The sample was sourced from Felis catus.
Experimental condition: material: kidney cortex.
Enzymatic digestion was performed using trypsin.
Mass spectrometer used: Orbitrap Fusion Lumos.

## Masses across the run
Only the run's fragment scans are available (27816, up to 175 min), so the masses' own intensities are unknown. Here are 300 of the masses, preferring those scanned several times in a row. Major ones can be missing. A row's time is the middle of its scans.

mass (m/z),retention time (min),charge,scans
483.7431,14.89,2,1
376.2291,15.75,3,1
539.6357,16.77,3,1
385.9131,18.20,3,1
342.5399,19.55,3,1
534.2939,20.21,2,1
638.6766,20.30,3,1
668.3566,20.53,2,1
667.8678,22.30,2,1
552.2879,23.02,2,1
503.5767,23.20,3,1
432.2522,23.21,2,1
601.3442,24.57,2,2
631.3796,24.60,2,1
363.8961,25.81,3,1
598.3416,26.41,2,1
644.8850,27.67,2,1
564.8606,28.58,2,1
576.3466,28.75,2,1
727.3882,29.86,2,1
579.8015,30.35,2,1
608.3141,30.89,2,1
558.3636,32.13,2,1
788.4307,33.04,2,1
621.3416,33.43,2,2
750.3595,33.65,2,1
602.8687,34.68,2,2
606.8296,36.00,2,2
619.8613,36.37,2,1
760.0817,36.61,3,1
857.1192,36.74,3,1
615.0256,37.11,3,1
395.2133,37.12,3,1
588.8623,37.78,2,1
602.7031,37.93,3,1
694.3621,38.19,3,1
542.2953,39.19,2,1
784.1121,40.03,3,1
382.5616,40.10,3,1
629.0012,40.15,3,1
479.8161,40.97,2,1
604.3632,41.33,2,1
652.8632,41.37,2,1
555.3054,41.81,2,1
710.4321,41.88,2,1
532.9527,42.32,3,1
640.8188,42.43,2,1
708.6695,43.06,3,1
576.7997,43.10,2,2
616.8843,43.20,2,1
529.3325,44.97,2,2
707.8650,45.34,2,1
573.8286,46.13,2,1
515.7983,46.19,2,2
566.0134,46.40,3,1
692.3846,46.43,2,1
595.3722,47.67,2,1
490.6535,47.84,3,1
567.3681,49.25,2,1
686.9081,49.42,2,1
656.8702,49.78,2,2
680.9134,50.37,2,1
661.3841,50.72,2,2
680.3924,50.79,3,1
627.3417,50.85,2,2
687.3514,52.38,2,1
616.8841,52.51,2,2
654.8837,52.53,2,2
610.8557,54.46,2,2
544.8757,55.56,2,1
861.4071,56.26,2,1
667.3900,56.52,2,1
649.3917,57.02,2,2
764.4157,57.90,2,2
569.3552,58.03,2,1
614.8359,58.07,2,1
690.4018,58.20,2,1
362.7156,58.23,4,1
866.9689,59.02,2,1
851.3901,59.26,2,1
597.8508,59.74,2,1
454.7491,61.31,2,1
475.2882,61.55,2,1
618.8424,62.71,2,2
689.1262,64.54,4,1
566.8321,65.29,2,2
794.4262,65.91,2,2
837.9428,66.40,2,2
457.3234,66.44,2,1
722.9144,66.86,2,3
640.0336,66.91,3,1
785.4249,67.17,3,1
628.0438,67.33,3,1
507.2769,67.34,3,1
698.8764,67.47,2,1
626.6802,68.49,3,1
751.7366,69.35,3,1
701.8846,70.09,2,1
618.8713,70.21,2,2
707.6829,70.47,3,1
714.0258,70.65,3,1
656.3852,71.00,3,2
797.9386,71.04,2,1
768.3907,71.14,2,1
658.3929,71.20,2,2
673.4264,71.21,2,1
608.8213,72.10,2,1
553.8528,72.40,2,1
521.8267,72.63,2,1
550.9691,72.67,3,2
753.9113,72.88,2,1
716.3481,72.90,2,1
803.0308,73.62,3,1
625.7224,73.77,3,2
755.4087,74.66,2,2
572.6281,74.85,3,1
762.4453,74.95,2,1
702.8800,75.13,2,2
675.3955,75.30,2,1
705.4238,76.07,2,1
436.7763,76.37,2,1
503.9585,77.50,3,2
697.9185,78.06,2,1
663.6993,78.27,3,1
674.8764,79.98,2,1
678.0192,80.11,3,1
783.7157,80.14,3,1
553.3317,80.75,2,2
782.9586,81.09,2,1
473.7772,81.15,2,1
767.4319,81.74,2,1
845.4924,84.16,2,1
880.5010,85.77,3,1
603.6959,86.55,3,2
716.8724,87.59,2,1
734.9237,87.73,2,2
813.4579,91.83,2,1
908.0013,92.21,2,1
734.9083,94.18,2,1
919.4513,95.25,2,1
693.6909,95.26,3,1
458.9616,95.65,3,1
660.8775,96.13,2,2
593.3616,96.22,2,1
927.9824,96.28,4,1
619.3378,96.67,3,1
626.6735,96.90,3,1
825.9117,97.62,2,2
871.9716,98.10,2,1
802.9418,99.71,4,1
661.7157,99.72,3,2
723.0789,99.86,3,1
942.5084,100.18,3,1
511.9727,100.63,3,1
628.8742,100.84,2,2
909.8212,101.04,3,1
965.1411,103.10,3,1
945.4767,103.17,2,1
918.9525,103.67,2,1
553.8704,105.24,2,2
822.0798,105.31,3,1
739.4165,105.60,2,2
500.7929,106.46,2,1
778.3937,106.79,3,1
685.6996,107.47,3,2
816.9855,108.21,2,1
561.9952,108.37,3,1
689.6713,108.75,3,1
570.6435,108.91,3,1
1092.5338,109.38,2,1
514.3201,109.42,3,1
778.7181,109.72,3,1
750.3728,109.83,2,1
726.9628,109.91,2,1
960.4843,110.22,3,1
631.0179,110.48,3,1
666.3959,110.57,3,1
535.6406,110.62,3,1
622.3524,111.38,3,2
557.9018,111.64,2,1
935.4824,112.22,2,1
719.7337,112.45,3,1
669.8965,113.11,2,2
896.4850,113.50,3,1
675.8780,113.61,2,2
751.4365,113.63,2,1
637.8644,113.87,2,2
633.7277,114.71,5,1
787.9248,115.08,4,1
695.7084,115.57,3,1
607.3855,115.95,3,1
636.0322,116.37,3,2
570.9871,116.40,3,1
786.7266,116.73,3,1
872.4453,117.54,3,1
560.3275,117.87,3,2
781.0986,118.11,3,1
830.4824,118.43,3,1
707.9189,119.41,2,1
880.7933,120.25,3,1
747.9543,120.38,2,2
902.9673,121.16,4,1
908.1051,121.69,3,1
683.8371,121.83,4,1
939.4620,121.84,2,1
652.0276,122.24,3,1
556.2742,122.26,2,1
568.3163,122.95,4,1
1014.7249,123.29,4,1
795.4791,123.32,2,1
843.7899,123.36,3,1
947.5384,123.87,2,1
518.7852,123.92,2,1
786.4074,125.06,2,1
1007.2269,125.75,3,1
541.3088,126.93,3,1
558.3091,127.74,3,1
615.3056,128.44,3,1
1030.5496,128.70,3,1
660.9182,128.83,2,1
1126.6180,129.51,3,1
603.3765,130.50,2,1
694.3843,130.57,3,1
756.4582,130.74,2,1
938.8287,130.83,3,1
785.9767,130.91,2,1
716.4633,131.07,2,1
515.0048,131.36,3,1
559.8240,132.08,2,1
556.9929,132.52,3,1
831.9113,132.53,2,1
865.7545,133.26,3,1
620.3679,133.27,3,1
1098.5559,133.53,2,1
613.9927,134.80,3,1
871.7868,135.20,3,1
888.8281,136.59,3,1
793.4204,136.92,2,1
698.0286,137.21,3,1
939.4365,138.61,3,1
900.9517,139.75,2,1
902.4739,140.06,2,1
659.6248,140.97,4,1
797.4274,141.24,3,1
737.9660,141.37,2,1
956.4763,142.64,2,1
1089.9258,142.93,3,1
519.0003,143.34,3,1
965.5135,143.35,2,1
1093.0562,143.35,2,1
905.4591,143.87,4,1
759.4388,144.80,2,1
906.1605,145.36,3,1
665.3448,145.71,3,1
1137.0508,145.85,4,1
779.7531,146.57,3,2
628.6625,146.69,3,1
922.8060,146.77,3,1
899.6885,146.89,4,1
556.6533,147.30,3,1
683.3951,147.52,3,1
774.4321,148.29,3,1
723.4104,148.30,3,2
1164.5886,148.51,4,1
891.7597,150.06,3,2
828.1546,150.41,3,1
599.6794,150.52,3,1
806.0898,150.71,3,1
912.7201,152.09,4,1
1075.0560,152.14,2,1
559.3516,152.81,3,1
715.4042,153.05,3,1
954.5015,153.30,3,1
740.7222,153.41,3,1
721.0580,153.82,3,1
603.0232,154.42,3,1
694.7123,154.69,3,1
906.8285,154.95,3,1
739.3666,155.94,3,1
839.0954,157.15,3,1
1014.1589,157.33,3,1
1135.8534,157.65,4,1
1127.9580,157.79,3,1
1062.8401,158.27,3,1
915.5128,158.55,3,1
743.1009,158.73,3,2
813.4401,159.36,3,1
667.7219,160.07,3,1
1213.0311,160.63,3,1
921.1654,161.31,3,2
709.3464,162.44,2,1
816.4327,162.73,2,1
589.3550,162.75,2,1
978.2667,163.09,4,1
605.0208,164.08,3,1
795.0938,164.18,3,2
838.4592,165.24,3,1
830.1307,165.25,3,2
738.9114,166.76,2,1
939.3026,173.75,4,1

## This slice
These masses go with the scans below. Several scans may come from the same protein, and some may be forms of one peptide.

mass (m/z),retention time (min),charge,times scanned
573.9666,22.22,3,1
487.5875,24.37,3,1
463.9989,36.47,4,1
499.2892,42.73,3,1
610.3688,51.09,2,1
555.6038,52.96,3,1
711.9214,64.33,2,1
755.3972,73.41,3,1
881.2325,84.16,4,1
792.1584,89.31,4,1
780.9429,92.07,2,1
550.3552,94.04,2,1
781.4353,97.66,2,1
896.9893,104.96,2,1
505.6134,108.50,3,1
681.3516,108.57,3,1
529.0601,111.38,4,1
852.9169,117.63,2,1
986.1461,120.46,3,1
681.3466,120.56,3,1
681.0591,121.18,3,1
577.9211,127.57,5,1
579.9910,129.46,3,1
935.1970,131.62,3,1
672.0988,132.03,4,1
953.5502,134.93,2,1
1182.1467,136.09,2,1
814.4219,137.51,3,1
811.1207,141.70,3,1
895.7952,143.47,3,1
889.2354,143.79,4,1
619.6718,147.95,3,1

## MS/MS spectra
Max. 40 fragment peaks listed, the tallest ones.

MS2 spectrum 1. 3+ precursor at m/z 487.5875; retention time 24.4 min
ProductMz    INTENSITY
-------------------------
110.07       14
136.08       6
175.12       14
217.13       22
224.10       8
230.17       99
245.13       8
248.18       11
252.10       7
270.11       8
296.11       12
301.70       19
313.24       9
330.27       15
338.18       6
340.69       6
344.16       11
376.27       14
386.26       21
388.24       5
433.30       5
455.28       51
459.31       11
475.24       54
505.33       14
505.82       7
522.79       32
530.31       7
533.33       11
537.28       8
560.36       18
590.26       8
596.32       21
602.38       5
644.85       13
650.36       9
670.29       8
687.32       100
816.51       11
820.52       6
Fragment ions: 175.12 y1; 338.18 y2; 475.24 y3; 590.26 y4; 687.32 y5; 344.16 y5++; 522.79 y6++; 596.32 y7++; 644.85 y8++; 270.11 b3; 670.29 y5-NH3; 252.10 b3-H2O; 217.13 internal PF-CO; 245.13 internal PF; 505.33 internal FK(+229.16); 602.38 internal PFK(+229.16); 110.07 immonium H; 136.08 immonium Y; 230.17 tag ion
Hits:
* DGPFK(+229.16)PDHYR	0.99

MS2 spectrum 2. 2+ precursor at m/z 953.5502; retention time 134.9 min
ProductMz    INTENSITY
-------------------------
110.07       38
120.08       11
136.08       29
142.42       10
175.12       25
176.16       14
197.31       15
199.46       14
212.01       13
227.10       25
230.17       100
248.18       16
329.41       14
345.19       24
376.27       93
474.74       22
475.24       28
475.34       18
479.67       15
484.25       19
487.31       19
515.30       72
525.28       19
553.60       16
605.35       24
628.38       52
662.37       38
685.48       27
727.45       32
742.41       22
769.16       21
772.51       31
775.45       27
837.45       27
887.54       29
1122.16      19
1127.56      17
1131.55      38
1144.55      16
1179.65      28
Fragment ions: 376.27 y1; 475.34 y2; 685.48 y4; 772.51 y5; 887.54 y6; 1179.65 y8; 345.19 b1; 515.30 b3; 628.38 b4; 727.45 b5; 487.31 a3; 136.08 immonium Y; 230.17 tag ion
Hits:
* (+229.16)-DGLIVYEDSPLVK(+229.16)	0.99

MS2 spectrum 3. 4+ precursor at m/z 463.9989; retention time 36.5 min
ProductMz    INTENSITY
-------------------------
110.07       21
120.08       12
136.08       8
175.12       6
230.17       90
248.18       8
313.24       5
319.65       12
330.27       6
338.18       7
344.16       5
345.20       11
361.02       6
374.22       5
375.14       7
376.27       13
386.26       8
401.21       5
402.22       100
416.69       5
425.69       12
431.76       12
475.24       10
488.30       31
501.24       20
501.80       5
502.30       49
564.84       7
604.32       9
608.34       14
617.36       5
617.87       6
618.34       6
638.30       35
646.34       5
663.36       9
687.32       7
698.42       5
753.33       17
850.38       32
Fragment ions: 338.18 y2; 501.24 y3; 638.30 y4; 319.65 y4++; 753.33 y5; 850.38 y6; 425.69 y6++; 604.32 y7++; 345.20 b1; 402.22 b2; 646.34 b4; 502.30 b5++; 608.34 b7++; 416.69 y6-H2O++; 374.22 a2; 618.34 a4; 110.07 immonium H; 120.08 immonium F; 136.08 immonium Y; 230.17 tag ion
Hits:
* (+229.16)-DGPFK(+229.16)PDHYRY	0.99

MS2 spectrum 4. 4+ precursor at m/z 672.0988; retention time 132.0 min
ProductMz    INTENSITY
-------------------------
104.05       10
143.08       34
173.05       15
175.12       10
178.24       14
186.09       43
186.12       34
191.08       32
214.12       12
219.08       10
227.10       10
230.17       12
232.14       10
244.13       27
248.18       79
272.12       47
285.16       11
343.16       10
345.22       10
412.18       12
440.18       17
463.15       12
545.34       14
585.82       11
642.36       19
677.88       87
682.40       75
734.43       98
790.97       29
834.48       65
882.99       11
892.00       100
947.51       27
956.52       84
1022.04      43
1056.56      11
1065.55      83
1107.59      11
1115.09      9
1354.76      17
Fragment ions: 175.12 y1; 232.14 y2; 345.22 y3; 545.34 y5; 682.40 y6; 1107.59 y11-H2O; 104.05 immonium M; 230.17 tag ion
Hits:
* (+229.16)-DGVANVSMEDSLIALSGDHSIIGR	0.60

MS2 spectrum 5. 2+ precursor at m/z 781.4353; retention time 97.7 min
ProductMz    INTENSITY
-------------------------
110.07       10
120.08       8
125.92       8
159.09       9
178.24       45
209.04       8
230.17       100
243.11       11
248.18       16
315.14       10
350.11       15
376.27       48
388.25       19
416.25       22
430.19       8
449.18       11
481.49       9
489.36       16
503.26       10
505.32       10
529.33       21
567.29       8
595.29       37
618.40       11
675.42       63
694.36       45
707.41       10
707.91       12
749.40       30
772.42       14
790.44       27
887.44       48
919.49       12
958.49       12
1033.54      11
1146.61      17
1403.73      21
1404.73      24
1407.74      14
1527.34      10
Fragment ions: 376.27 y1; 505.32 y2; 675.42 y4; 919.49 y6; 1033.54 y7; 1146.61 y8; 416.25 b1; 529.33 b2; 772.42 b4; 887.44 b5; 958.49 b6; 388.25 a1; 159.09 immonium W; 230.17 tag ion
Hits:
* (+229.16)-WLNEN(+0.98)AVEK(+229.16)	0.99

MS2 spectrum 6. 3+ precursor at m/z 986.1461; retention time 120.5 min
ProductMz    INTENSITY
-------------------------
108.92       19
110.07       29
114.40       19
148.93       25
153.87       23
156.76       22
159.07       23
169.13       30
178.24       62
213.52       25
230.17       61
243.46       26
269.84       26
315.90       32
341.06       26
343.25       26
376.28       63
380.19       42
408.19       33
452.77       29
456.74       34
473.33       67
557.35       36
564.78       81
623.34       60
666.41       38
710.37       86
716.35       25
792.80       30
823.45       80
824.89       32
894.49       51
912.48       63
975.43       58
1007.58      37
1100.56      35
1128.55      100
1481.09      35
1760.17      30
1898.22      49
Fragment ions: 376.28 y1; 623.34 y3; 710.37 y4; 823.45 y5; 894.49 y6; 1007.58 y7; 343.25 b1; 666.41 b4; 912.48 b6; 456.74 b6++; 1128.55 b8; 564.78 b8++; 975.43 b16++; 1100.56 a8; 159.07 internal SA; 110.07 immonium H; 230.17 tag ion
Hits:
* (+229.16)-LVSHMDSEPFSGC(+57.02)SADLALSC(+57.02)SK(+229.16)	0.90

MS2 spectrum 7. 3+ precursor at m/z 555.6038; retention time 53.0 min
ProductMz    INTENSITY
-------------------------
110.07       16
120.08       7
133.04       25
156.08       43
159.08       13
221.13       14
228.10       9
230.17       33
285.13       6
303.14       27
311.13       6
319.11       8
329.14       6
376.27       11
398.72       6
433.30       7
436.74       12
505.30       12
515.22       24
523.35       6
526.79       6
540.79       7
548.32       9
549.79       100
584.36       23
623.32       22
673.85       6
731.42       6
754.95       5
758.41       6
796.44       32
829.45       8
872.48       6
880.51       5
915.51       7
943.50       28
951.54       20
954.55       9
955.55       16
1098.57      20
Fragment ions: 156.08 y1; 303.14 y2; 515.22 y4; 872.48 y5; 436.74 y5++; 1098.57 y7; 549.79 y7++; 623.32 y8++; 673.85 y9++; 159.08 b2; 319.11 b3; 285.13 y2-H2O; 540.79 y7-H2O++; 584.36 internal PEK(+229.16); 731.42 internal FPEK(+229.16); 796.44 internal PEK(+229.16)PD; 943.50 internal PEK(+229.16)PDF; 110.07 immonium H; 120.08 immonium F; 133.04 immonium C(cam); 230.17 tag ion
Hits:
* TGC(+57.02)TFPEK(+229.16)PDFH	0.99

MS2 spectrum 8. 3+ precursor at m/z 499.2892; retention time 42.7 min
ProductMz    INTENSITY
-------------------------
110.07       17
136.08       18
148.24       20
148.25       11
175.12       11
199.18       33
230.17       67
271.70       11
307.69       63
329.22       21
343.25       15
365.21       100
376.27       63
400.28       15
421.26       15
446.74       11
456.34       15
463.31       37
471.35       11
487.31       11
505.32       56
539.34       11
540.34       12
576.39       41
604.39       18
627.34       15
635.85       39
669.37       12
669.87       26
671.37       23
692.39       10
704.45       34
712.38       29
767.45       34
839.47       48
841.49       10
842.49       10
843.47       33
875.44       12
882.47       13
Fragment ions: 376.27 y1; 505.32 y2; 604.39 y3; 767.45 y4; 882.47 y5; 307.69 b3++; 365.21 b4++; 446.74 b5++; 487.31 y2-H2O; 712.38 b4-NH3; 875.44 b5-NH3; 136.08 immonium Y; 230.17 tag ion
Hits:
* (+229.16)-RIN(+0.98)DYVEK(+229.16)	0.98

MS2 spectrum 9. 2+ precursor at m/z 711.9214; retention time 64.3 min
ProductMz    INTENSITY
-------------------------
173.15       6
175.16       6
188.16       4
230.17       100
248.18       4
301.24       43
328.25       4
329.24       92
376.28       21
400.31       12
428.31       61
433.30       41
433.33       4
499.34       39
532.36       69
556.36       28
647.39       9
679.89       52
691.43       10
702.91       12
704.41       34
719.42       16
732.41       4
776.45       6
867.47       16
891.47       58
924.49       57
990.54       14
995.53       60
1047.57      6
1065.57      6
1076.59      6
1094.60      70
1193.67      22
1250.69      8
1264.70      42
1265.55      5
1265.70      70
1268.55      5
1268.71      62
Fragment ions: 376.28 y1; 433.30 y2; 532.36 y3; 647.39 y4; 704.41 y5; 867.47 y6; 924.49 y7; 995.53 y8; 1094.60 y9; 329.24 b1; 428.31 b2; 499.34 b3; 556.36 b4; 719.42 b5; 776.45 b6; 891.47 b7; 990.54 b8; 1047.57 b9; 1076.59 y9-H2O; 301.24 a1; 400.31 a2; 691.43 a5; 702.91 prec-H2O++; 230.17 tag ion
Hits:
* (+229.16)-VVAGYGDVGK(+229.16)	0.99

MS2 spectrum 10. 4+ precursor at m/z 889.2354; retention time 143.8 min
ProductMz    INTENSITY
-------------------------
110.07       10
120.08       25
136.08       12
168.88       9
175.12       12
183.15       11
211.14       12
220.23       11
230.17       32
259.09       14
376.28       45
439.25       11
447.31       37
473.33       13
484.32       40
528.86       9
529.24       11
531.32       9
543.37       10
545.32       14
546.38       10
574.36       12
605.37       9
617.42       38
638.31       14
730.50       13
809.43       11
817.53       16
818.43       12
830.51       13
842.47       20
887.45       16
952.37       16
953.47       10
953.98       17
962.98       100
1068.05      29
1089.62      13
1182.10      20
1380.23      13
Fragment ions: 376.28 y1; 447.31 y2; 546.38 y3; 617.42 y4; 730.50 y5; 817.53 y6; 830.51 b3; 1089.62 b6; 545.32 b6++; 818.43 b12++; 962.98 b15++; 1068.05 b17++; 1182.10 b19++; 809.43 b12-H2O++; 953.98 b15-H2O++; 183.15 internal PI-CO; 211.14 internal PI; 439.25 internal DPIL; 120.08 immonium F; 230.17 tag ion
Hits:
* (+229.16)-K(+229.16)QDSTAPSSTSSSSDPILDFNISLAVAK(+229.16)	0.90

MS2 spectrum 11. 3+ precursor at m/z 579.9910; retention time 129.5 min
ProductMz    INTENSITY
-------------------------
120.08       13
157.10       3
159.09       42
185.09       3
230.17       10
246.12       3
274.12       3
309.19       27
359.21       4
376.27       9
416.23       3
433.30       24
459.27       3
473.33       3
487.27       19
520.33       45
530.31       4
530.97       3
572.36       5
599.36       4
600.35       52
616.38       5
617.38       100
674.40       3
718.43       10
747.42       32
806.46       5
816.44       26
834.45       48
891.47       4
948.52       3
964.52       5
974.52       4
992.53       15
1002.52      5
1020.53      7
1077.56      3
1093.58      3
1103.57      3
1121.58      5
Fragment ions: 376.27 y1; 433.30 y2; 520.33 y3; 617.38 y4; 309.19 y4++; 718.43 y5; 359.21 b1; 416.23 b2; 487.27 b3; 600.35 b4; 747.42 b5; 834.45 b6; 1020.53 b7; 1121.58 b8; 974.52 y7-NH3; 816.44 b6-H2O; 1002.52 b7-H2O; 1103.57 b8-H2O; 459.27 a3; 572.36 a4; 806.46 a6; 1093.58 a8; 157.10 internal PS-CO; 185.09 internal PS; 246.12 internal SW-CO; 274.12 internal SW; 120.08 immonium F; 159.09 immonium W; 230.17 tag ion
Hits:
* (+229.16)-EGALFSWTPSGK(+229.16)	0.99

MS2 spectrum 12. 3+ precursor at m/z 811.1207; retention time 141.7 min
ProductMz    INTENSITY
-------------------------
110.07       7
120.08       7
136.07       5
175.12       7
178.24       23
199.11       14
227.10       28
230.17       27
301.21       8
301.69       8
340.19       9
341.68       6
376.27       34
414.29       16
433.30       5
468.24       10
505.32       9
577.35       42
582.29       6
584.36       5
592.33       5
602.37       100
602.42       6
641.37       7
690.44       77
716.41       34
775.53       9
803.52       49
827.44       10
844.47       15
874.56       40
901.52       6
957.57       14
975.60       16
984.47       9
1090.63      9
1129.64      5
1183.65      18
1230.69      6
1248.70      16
Fragment ions: 376.27 y1; 505.32 y2; 602.37 y3; 301.69 y3++; 716.41 y4; 844.47 y5; 1183.65 y8; 592.33 y8++; 301.21 b1; 414.29 b2; 577.35 b3; 690.44 b4; 803.52 b5; 874.56 b6; 975.60 b7; 1090.63 b8; 1248.70 b10; 584.36 y3-H2O; 827.44 y5-NH3; 1129.64 b9-H2O; 1230.69 b10-H2O; 775.53 a5; 199.11 internal TP; 227.10 internal PE; 340.19 internal PEL; 468.24 internal PELQ; 582.29 internal PELQN; 136.07 immonium Y; 230.17 tag ion
Hits:
* (+229.16)-ALYLIATN(+0.98)GTPELQNPEK(+229.16)	0.99

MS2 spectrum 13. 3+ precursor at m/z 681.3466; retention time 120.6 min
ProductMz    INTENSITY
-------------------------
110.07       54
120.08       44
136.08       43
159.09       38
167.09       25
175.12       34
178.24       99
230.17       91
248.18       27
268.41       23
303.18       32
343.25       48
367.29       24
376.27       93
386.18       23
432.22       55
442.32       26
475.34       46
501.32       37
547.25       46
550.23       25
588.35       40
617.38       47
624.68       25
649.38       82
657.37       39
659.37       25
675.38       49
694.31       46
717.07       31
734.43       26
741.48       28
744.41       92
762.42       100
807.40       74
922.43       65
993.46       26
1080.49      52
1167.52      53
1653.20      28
Fragment ions: 175.12 y1; 303.18 y2; 432.22 y3; 547.25 y4; 694.31 y5; 807.40 y6; 922.43 y7; 993.46 y8; 1080.49 y9; 1167.52 y10; 343.25 b1; 501.32 b3; 588.35 b4; 675.38 b5; 762.42 b6; 657.37 b5-H2O; 744.41 b6-H2O; 734.43 a6; 120.08 immonium F; 230.17 tag ion
Hits:
* (+229.16)-LSASSSISSADLFDEQR	0.99

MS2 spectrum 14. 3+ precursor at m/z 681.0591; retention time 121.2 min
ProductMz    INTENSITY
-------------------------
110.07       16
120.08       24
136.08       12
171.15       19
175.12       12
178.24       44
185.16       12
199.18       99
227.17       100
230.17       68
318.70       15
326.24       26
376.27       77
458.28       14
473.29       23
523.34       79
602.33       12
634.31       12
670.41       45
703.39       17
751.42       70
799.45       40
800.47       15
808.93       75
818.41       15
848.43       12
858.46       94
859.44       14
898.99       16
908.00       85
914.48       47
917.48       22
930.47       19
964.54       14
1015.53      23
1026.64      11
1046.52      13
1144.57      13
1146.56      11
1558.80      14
Fragment ions: 376.27 y1; 523.34 y2; 670.41 y3; 799.45 y4; 914.48 y5; 1015.53 y6; 1144.57 y7; 751.42 y8++; 808.93 y9++; 858.46 y10++; 908.00 y11++; 964.54 y12++; 227.17 b2; 326.24 b3; 1026.64 b7; 898.99 y11-H2O++; 199.18 a2; 473.29 internal DK(+229.16); 602.33 internal DK(+229.16)E; 120.08 immonium F; 230.17 tag ion
Hits:
* LLVVDK(+229.16)ETDEFFK(+229.16)	0.99

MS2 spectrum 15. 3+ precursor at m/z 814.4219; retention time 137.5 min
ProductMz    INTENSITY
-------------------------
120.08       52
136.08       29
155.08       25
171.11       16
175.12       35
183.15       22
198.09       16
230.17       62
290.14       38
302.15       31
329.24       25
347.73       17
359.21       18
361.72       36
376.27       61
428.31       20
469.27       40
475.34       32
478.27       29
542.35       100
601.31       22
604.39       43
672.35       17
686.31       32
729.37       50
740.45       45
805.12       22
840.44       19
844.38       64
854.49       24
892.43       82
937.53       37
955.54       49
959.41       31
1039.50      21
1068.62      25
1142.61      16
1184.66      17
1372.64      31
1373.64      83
Fragment ions: 175.12 y1; 290.14 y2; 686.31 y6; 844.38 y8; 959.41 y9; 1373.64 y13; 329.24 b1; 428.31 b2; 542.35 b3; 740.45 b5; 854.49 b6; 955.54 b7; 1068.62 b8; 937.53 b7-H2O; 155.08 internal PG; 302.15 internal PGF; 120.08 immonium F; 230.17 tag ion
Hits:
* (+229.16)-VVNPTNTIPGFLN(+0.98)SAPSPDDR	0.99

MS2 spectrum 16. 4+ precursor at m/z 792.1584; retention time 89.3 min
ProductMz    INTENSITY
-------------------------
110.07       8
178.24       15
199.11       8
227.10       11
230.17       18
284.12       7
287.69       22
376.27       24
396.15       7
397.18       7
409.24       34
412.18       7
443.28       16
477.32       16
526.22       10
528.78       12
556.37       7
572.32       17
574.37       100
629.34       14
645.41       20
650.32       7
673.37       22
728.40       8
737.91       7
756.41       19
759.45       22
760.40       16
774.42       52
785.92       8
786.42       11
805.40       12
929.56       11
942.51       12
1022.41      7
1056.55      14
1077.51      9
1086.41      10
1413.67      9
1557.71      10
Fragment ions: 376.27 y1; 477.32 y2; 574.37 y3; 287.69 y3++; 645.41 y4; 759.45 y5; 929.56 y7; 443.28 b2; 572.32 b3; 673.37 b4; 774.42 b5; 942.51 b7; 1056.55 b8; 1413.67 b12; 556.37 y3-H2O; 756.41 b5-H2O; 199.11 internal TP; 227.10 internal PE; 284.12 internal GPE; 397.18 internal PANN; 412.18 internal GPEQ; 526.22 internal PANNE; 230.17 tag ion
Hits:
* (+229.16)-NVETTPANNEGGPEQGPSVEGLNAPTK(+229.16)	0.99

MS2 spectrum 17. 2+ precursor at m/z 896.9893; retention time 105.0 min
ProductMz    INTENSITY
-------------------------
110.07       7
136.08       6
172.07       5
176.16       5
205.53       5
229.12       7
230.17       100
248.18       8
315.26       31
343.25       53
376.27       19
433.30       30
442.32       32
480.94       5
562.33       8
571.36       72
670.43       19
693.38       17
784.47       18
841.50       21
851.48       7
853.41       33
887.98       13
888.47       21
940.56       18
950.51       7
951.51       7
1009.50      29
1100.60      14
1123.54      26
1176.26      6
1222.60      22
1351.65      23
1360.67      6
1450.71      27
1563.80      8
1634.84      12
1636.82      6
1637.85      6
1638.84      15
Fragment ions: 376.27 y1; 433.30 y2; 562.33 y3; 693.38 y4; 853.41 y5; 1009.50 y7; 1123.54 y8; 1222.60 y9; 1351.65 y10; 1450.71 y11; 343.25 b1; 442.32 b2; 571.36 b3; 670.43 b4; 784.47 b5; 841.50 b6; 940.56 b7; 1100.60 b8; 1360.67 b10; 315.26 a1; 887.98 prec-H2O++; 888.47 prec-NH3++; 172.07 internal NG; 229.12 internal VE; 230.17 tag ion
Hits:
* (+229.16)-IVEVNGVC(+57.02)MEGK(+229.16)	0.99

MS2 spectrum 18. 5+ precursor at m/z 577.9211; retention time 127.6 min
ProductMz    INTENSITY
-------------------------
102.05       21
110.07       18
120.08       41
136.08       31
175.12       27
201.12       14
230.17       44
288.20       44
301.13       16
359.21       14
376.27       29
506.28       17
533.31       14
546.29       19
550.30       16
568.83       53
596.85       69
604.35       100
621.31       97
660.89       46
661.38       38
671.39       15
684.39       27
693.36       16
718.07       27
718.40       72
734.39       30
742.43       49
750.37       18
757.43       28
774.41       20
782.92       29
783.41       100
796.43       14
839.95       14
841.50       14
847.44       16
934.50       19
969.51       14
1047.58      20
Fragment ions: 175.12 y1; 288.20 y2; 796.43 y6; 533.31 y8++; 568.83 y9++; 604.35 y10++; 660.89 y11++; 718.40 y12++; 782.92 y13++; 847.44 y14++; 684.39 y15+++; 718.07 y16+++; 359.21 b1; 506.28 b2; 621.31 b3; 734.39 b4; 596.85 b6++; 661.38 b7++; 783.41 b9++; 839.95 b10++; 774.41 b9-H2O++; 102.05 immonium E; 110.07 immonium H; 120.08 immonium F; 230.17 tag ion
Hits:
* (+229.16)-EFDLTK(+229.16)EEDLAALRHEIELR	0.99

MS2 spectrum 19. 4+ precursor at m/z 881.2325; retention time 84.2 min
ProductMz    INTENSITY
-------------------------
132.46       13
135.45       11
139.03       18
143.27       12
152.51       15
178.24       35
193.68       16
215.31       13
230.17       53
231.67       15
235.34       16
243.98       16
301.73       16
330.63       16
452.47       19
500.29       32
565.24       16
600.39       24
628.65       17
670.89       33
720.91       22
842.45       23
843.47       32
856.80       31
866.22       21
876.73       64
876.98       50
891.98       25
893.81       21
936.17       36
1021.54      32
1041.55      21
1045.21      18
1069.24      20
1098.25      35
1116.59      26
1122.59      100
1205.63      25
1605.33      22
Fragment ions: 720.91 y10++; 891.98 y13++; 1205.63 y19++; 893.81 y21+++; 1069.24 y27+++; 600.39 b4; 843.47 b7; 500.29 b8++; 670.89 b11++; 1041.55 b18++; 856.80 b20+++; 936.17 b22+++; 1021.54 b24+++; 1116.59 b27+++; 876.73 prec-H2O++++; 876.98 prec-NH3++++; 230.17 tag ion
Hits:
* (+229.16)-SGLLAGDRLVEVNGENVEK(+229.16)ETHQQVVSR	0.90

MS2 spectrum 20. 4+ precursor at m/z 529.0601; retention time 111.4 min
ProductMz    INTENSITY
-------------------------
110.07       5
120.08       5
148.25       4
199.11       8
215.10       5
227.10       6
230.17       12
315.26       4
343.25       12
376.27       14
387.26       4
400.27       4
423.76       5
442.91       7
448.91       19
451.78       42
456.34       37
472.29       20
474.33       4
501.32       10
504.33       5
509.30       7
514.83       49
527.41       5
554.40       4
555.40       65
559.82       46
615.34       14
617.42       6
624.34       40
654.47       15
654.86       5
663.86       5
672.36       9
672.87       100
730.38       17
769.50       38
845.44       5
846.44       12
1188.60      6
Fragment ions: 376.27 y1; 504.33 y2; 617.42 y3; 387.26 y4++; 451.78 y5++; 509.30 y6++; 559.82 y7++; 624.34 y8++; 672.87 y9++; 448.91 y9+++; 730.38 y10++; 343.25 b1; 456.34 b2; 555.40 b3; 654.47 b4; 769.50 b5; 615.34 y8-H2O++; 663.86 y9-H2O++; 315.26 a1; 527.41 a3; 199.11 internal PE-CO; 215.10 internal VD; 227.10 internal PE; 230.17 tag ion
Hits:
* (+229.16)-LLVVDPETDERLQK(+229.16)	0.99

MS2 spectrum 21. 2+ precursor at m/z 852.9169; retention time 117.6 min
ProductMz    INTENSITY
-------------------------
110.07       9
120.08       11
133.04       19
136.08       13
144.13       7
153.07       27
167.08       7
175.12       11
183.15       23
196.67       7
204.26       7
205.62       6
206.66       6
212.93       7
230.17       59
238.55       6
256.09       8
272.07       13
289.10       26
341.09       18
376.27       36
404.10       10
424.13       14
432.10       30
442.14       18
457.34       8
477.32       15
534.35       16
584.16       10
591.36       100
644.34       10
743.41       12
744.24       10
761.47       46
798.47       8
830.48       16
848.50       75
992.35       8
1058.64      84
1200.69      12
Fragment ions: no assignments
Hits: no reliable match

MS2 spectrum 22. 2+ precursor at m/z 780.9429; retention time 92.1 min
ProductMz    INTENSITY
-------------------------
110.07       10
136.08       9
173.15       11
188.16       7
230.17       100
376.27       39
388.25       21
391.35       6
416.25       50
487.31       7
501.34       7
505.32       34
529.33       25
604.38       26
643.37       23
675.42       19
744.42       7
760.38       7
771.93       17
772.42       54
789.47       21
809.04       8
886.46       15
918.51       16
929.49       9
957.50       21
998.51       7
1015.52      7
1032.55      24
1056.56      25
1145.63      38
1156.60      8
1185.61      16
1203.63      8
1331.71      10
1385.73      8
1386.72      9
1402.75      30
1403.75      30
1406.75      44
Against scan 5, this peptide measures about 0.98 Da lighter. Recurring here: that scan's b1, b2, b4, y1, y2 and y4. Moved by the same mass: that scan's b5 to 886.46, b6 to 957.50, y6 to 918.51, y7 to 1032.55, y8 to 1145.63.
Fragment ions: 376.27 y1; 505.32 y2; 604.38 y3; 675.42 y4; 789.47 y5; 918.51 y6; 1032.55 y7; 1145.63 y8; 416.25 b1; 529.33 b2; 643.37 b3; 772.42 b4; 886.46 b5; 957.50 b6; 1056.56 b7; 1185.61 b8; 487.31 y2-H2O; 1015.52 y7-NH3; 388.25 a1; 501.34 a2; 744.42 a4; 771.93 prec-H2O++; 230.17 tag ion
Hits:
* (+229.16)-WLNENAVEK(+229.16)	0.99

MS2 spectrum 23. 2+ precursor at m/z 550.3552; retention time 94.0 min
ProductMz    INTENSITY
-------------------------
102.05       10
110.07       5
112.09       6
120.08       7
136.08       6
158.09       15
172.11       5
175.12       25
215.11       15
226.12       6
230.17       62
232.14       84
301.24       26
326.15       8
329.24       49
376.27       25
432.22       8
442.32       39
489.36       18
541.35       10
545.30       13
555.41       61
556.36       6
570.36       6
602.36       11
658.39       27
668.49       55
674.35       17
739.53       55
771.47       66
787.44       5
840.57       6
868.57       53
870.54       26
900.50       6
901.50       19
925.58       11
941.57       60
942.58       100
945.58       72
Fragment ions: 175.12 y1; 232.14 y2; 432.22 y4; 545.30 y5; 658.39 y6; 771.47 y7; 329.24 b1; 442.32 b2; 555.41 b3; 668.49 b4; 739.53 b5; 868.57 b6; 158.09 y1-NH3; 215.11 y2-NH3; 301.24 a1; 840.57 a6; 541.35 prec-H2O++; 102.05 immonium E; 112.09 immonium R-NH3; 230.17 tag ion
Hits:
* (+229.16)-VILLAEGR	0.99

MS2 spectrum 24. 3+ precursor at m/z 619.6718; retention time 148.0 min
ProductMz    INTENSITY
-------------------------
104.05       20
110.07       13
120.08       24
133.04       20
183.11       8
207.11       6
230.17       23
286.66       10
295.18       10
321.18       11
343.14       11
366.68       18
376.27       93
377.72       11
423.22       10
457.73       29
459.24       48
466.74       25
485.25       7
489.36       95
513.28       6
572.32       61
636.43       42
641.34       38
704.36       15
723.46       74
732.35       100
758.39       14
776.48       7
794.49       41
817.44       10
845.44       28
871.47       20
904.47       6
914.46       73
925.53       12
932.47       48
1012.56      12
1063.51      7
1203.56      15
Fragment ions: 376.27 y1; 489.36 y2; 636.43 y3; 723.46 y4; 794.49 y5; 925.53 y6; 1012.56 y7; 459.24 b3; 572.32 b4; 732.35 b5; 845.44 b6; 932.47 b7; 1063.51 b8; 776.48 y5-H2O; 914.46 b7-H2O; 1203.56 b10-H2O; 704.36 a5; 817.44 a6; 904.47 a7; 104.05 immonium M; 120.08 immonium F; 133.04 immonium C(cam); 230.17 tag ion
Hits:
* (+229.16)-GGDLC(+57.02)LSMASFLK(+229.16)	0.99

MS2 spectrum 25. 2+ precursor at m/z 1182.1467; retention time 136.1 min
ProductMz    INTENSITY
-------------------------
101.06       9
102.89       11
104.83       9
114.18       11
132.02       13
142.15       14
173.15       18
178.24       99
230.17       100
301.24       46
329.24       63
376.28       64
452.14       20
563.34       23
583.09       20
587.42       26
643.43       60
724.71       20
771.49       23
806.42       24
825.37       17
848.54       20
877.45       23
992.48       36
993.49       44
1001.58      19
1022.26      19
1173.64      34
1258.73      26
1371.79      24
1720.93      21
Fragment ions: 376.28 y1; 643.43 y4; 771.49 y5; 1001.58 y7; 1371.79 y11; 329.24 b1; 563.34 b3; 806.42 b5; 877.45 b6; 992.48 b7; 301.24 a1; 1173.64 prec-NH3++; 230.17 tag ion; 993.49 b7 13C
Hits:
* (+229.16)-VFSNEADLSGITEQGPLK(+229.16)	0.99

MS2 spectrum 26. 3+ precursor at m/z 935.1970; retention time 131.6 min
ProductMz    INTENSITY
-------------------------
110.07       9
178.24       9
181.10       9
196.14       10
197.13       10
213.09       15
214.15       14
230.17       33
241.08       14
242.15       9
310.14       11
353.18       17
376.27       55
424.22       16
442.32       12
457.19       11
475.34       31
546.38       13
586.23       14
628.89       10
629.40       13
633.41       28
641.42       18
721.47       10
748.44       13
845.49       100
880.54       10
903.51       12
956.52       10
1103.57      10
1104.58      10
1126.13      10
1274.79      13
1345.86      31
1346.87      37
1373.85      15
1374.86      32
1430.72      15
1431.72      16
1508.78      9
Fragment ions: 376.27 y1; 475.34 y2; 546.38 y3; 633.41 y4; 748.44 y5; 845.49 y6; 1103.57 y8; 1430.72 y11; 242.15 b2; 880.54 b8; 1274.79 b12; 1373.85 b13; 956.52 y7-H2O; 353.18 b3-NH3; 424.22 b4-NH3; 628.89 b12-H2O++; 214.15 a2; 1345.86 a13; 197.13 internal VP; 213.09 internal PD; 457.19 internal PTEE; 586.23 internal PTEEE; 230.17 tag ion; 629.40 b12-H2O++ 13C; 1104.58 y8 13C; 1346.87 a13 13C; 1431.72 y11 13C
Hits:
* QLQALGLRPLLAVPTEEEPDSAVK(+229.16)	0.90

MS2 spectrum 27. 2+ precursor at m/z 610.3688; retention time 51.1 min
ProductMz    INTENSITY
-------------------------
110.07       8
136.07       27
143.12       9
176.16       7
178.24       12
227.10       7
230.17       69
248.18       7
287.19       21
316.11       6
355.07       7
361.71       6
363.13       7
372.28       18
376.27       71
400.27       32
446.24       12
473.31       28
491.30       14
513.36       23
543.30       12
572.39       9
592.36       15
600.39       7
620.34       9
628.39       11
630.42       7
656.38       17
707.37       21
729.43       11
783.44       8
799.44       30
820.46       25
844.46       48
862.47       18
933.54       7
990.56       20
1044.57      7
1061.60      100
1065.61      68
Fragment ions: 376.27 y1; 491.30 y2; 820.46 y5; 400.27 b2; 729.43 b5; 844.46 b6; 372.28 a2; 230.17 tag ion
Hits:
* (+229.16)-LGELSDK(+229.16)	0.55

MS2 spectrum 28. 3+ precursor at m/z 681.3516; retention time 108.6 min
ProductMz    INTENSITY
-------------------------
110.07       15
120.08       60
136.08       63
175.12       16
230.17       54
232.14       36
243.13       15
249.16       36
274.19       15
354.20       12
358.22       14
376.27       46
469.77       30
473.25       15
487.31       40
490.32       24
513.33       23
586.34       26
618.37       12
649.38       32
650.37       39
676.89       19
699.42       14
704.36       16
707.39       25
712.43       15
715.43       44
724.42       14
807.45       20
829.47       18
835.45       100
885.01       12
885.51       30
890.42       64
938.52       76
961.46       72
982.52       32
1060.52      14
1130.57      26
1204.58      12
Fragment ions: 175.12 y1; 274.19 y2; 704.36 y6; 890.42 y8; 961.46 y9; 1060.52 y10; 487.31 b3; 650.37 b4; 707.39 b5; 835.45 b6; 982.52 b7; 807.45 a6; 120.08 immonium F; 136.08 immonium Y; 230.17 tag ion
Hits:
* (+229.16)-ASVYGQFVAGETAEEVR	0.99
Probably mixed in: (+229.16)-DQLIQNLLK(+229.16)EDHTPQNK(+229.16) [z=4] - 376.27 y1; 473.25 b2; 490.32 y2; 586.34 b3; 618.37 y3; 699.42 b4; 715.43 y4

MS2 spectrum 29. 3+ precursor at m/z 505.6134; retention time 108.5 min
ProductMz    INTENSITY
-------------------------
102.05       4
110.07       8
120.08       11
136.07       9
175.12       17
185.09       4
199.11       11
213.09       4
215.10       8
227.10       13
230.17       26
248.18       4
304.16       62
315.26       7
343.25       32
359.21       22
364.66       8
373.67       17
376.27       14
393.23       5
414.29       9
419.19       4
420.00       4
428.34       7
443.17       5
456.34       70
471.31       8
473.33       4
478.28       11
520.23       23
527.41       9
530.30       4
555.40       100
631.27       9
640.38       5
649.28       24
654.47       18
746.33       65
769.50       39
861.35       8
Relative to scan 20, this peptide measures about 598.39 Da lighter. The peaks in common include scan 20's b1, b2, b3, b4 and b5. Shifted by that mass, divided by the ion's charge: that scan's y9++ to 373.67 (y6++ here).
Fragment ions: 175.12 y1; 304.16 y2; 419.19 y3; 520.23 y4; 649.28 y5; 746.33 y6; 373.67 y6++; 861.35 y7; 343.25 b1; 456.34 b2; 555.40 b3; 654.47 b4; 769.50 b5; 631.27 y5-H2O; 364.66 y6-H2O++; 315.26 a1; 428.34 a2; 527.41 a3; 185.09 internal DP-CO; 199.11 internal PE-CO; 213.09 internal DP; 215.10 internal VD; 227.10 internal PE; 443.17 internal DPET; 102.05 immonium E; 230.17 tag ion
Hits:
* (+229.16)-LLVVDPETDER	0.99

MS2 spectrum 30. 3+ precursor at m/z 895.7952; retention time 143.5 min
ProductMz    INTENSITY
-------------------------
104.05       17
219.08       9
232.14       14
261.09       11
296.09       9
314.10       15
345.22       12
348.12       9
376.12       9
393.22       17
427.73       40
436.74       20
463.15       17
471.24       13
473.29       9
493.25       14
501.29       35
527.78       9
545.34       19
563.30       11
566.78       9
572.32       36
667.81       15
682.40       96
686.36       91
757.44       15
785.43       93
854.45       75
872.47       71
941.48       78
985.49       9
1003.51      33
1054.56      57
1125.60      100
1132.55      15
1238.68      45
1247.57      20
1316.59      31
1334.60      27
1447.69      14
Fragment ions: 232.14 y2; 345.22 y3; 545.34 y5; 682.40 y6; 854.45 y8; 427.73 y8++; 941.48 y9; 471.24 y9++; 1054.56 y10; 527.78 y10++; 1125.60 y11; 563.30 y11++; 1238.68 y12; 501.29 b3; 572.32 b4; 686.36 b5; 785.43 b6; 872.47 b7; 1003.51 b8; 1132.55 b9; 1247.57 b10; 1334.60 b11; 1447.69 b12; 985.49 b8-H2O; 1316.59 b11-H2O; 473.29 a3; 757.44 a6; 219.08 internal SM; 261.09 internal ME; 348.12 internal SME; 376.12 internal MED; 463.15 internal SMED; 104.05 immonium M
Hits:
* (+229.16)-DGVANVSMEDSLIALSGDHSIIGR	0.99

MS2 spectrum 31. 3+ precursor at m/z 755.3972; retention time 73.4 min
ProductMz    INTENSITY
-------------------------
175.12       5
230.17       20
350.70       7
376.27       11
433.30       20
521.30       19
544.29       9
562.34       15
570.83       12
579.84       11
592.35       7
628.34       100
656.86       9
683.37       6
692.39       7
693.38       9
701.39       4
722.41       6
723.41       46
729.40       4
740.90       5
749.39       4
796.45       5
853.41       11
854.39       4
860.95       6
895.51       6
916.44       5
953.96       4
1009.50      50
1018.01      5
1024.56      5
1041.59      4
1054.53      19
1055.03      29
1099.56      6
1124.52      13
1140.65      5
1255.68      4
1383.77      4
Against scan 17, the neutral mass is about 471.21 Da heavier. Shared peaks include that scan's y1, y2, y3, y4, y5 and y7. Moved by the same mass: that scan's b5 to 1255.68 (b9 here).
Fragment ions: 376.27 y1; 433.30 y2; 562.34 y3; 693.38 y4; 853.41 y5; 1009.50 y7; 1124.52 y8; 860.95 y13++; 544.29 b3; 350.70 b4++; 1041.59 b7; 521.30 b7++; 1140.65 b8; 570.83 b8++; 1255.68 b9; 628.34 b9++; 656.86 b10++; 916.44 b14++; 683.37 b4-NH3; 796.45 b5-NH3; 895.51 b6-NH3; 1024.56 b7-NH3; 749.39 prec-H2O+++; 230.17 tag ion
Hits:
* (+229.16)-AQDRIVEVN(+0.98)GVC(+57.02)MEGK(+229.16)	0.99

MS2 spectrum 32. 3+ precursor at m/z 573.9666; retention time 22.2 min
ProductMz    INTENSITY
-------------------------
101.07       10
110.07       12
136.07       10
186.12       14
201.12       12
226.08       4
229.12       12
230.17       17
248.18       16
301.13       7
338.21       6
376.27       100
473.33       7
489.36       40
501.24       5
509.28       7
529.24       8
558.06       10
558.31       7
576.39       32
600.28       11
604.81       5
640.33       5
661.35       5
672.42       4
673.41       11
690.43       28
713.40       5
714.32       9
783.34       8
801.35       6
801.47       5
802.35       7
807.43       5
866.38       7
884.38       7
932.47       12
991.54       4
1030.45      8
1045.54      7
Fragment ions: 376.27 y1; 489.36 y2; 576.39 y3; 690.43 y4; 229.12 b2; 529.24 b4; 600.28 b5; 714.32 b7; 801.35 b8; 1030.45 b10; 672.42 y4-H2O; 673.41 y4-NH3; 801.47 y5-NH3; 783.34 b8-H2O; 884.38 b9-H2O; 201.12 a2; 501.24 a4; 301.13 internal YH; 101.07 immonium Q; 110.07 immonium H; 136.07 immonium Y; 230.17 tag ion
Hits:
* VEYHAGGSTQNSIK(+229.16)	0.99

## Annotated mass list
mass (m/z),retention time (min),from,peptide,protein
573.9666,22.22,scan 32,VEYHAGGSTQNSIK(+229.16),ADK
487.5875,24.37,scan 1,DGPFK(+229.16)PDHYR,AHCY
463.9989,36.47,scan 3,(+229.16)-DGPFK(+229.16)PDHYRY,AHCY
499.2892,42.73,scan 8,(+229.16)-RIN(+0.98)DYVEK(+229.16),SERPINA4
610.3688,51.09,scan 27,(+229.16)-LGELSDK(+229.16) (uncertain),-
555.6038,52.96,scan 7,TGC(+57.02)TFPEK(+229.16)PDFH,ADK
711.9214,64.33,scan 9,(+229.16)-VVAGYGDVGK(+229.16),AHCY
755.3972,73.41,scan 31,(+229.16)-AQDRIVEVN(+0.98)GVC(+57.02)MEGK(+229.16),SLC9A3R1
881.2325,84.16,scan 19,(+229.16)-SGLLAGDRLVEVNGENVEK(+229.16)ETHQQVVSR,SLC9A3R1
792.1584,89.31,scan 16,(+229.16)-NVETTPANNEGGPEQGPSVEGLNAPTK(+229.16),ARFGAP3
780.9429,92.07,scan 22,(+229.16)-WLNENAVEK(+229.16),AHCY
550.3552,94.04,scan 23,(+229.16)-VILLAEGR,AHCY
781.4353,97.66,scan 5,(+229.16)-WLNEN(+0.98)AVEK(+229.16),AHCY
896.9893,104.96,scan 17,(+229.16)-IVEVNGVC(+57.02)MEGK(+229.16),SLC9A3R1
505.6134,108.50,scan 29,(+229.16)-LLVVDPETDER,SLC9A3R1
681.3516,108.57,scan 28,(+229.16)-ASVYGQFVAGETAEEVR,PRODH2
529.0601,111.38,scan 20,(+229.16)-LLVVDPETDERLQK(+229.16),SLC9A3R1
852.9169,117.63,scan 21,unknown,-
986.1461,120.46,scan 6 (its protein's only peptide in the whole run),(+229.16)-LVSHMDSEPFSGC(+57.02)SADLALSC(+57.02)SK(+229.16),MAVS (rests on one peptide)
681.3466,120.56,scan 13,(+229.16)-LSASSSISSADLFDEQR,ARFGAP3
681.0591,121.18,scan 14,LLVVDK(+229.16)ETDEFFK(+229.16),SLC9A3R1
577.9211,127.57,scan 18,(+229.16)-EFDLTK(+229.16)EEDLAALRHEIELR,OPA1
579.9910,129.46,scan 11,(+229.16)-EGALFSWTPSGK(+229.16),IgA constant region (A0A291NGR8)
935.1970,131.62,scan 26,QLQALGLRPLLAVPTEEEPDSAVK(+229.16),PRODH2
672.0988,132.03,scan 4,(+229.16)-DGVANVSMEDSLIALSGDHSIIGR (uncertain),"Superoxide dismutase [Cu-Zn] (A0ABI7XFM9), if the peptide is right"
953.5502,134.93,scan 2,(+229.16)-DGLIVYEDSPLVK(+229.16),VWA8
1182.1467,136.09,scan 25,(+229.16)-VFSNEADLSGITEQGPLK(+229.16),SERPINA4
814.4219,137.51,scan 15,(+229.16)-VVNPTNTIPGFLN(+0.98)SAPSPDDR,SERPINA4
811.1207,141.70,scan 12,(+229.16)-ALYLIATN(+0.98)GTPELQNPEK(+229.16),PAK2
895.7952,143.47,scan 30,(+229.16)-DGVANVSMEDSLIALSGDHSIIGR,Superoxide dismutase [Cu-Zn] (A0ABI7XFM9)
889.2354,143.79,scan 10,(+229.16)-K(+229.16)QDSTAPSSTSSSSDPILDFNISLAVAK(+229.16),SLC9A3R1
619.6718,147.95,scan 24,(+229.16)-GGDLC(+57.02)LSMASFLK(+229.16),Acyl-CoA thioesterase 2 (A0ABI8A1C5)

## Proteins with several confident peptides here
- Scans 1, 3, 5, 9, 22 and 23: 5 peptides of S-adenosyl-L-homocysteine hydrolase NAD binding domain-containing protein (AHCY, A0ABI7Z0G6). These scans cover residues 225-234, 318-326, 344-351 and 430-440 of its 440 residues.
- Scans 7 and 32: 2 peptides of Adenosine kinase (ADK, A0ABI8A0C3). These scans cover residues 104-117 and 380-391 of its 391 residues.
- Scans 8, 15 and 25: 3 peptides of Serpin domain-containing protein (SERPINA4, A0ABI7Y024). These scans cover residues 247-254, 402-419 and 479-499 of its 500 residues.
- Scans 10, 14, 17, 19, 20, 29 and 31: 7 peptides of Na(+)/H(+) exchange regulatory cofactor NHE-RF (SLC9A3R1, A0ABI8AF27). These scans cover residues 51-78, 88-101, 202-217, 235-247 and 312-339 of its 366 residues.
- Scans 13 and 16: 2 peptides of ADP-ribosylation factor GTPase-activating protein 3 (ARFGAP3, A0ABI7Y6S8). These scans cover residues 179-205 and 451-467 of its 525 residues.
- Scans 26 and 28: 2 peptides of Proline dehydrogenase (PRODH2, A0ABI7WY15). These scans cover residues 79-95 and 100-123 of its 461 residues.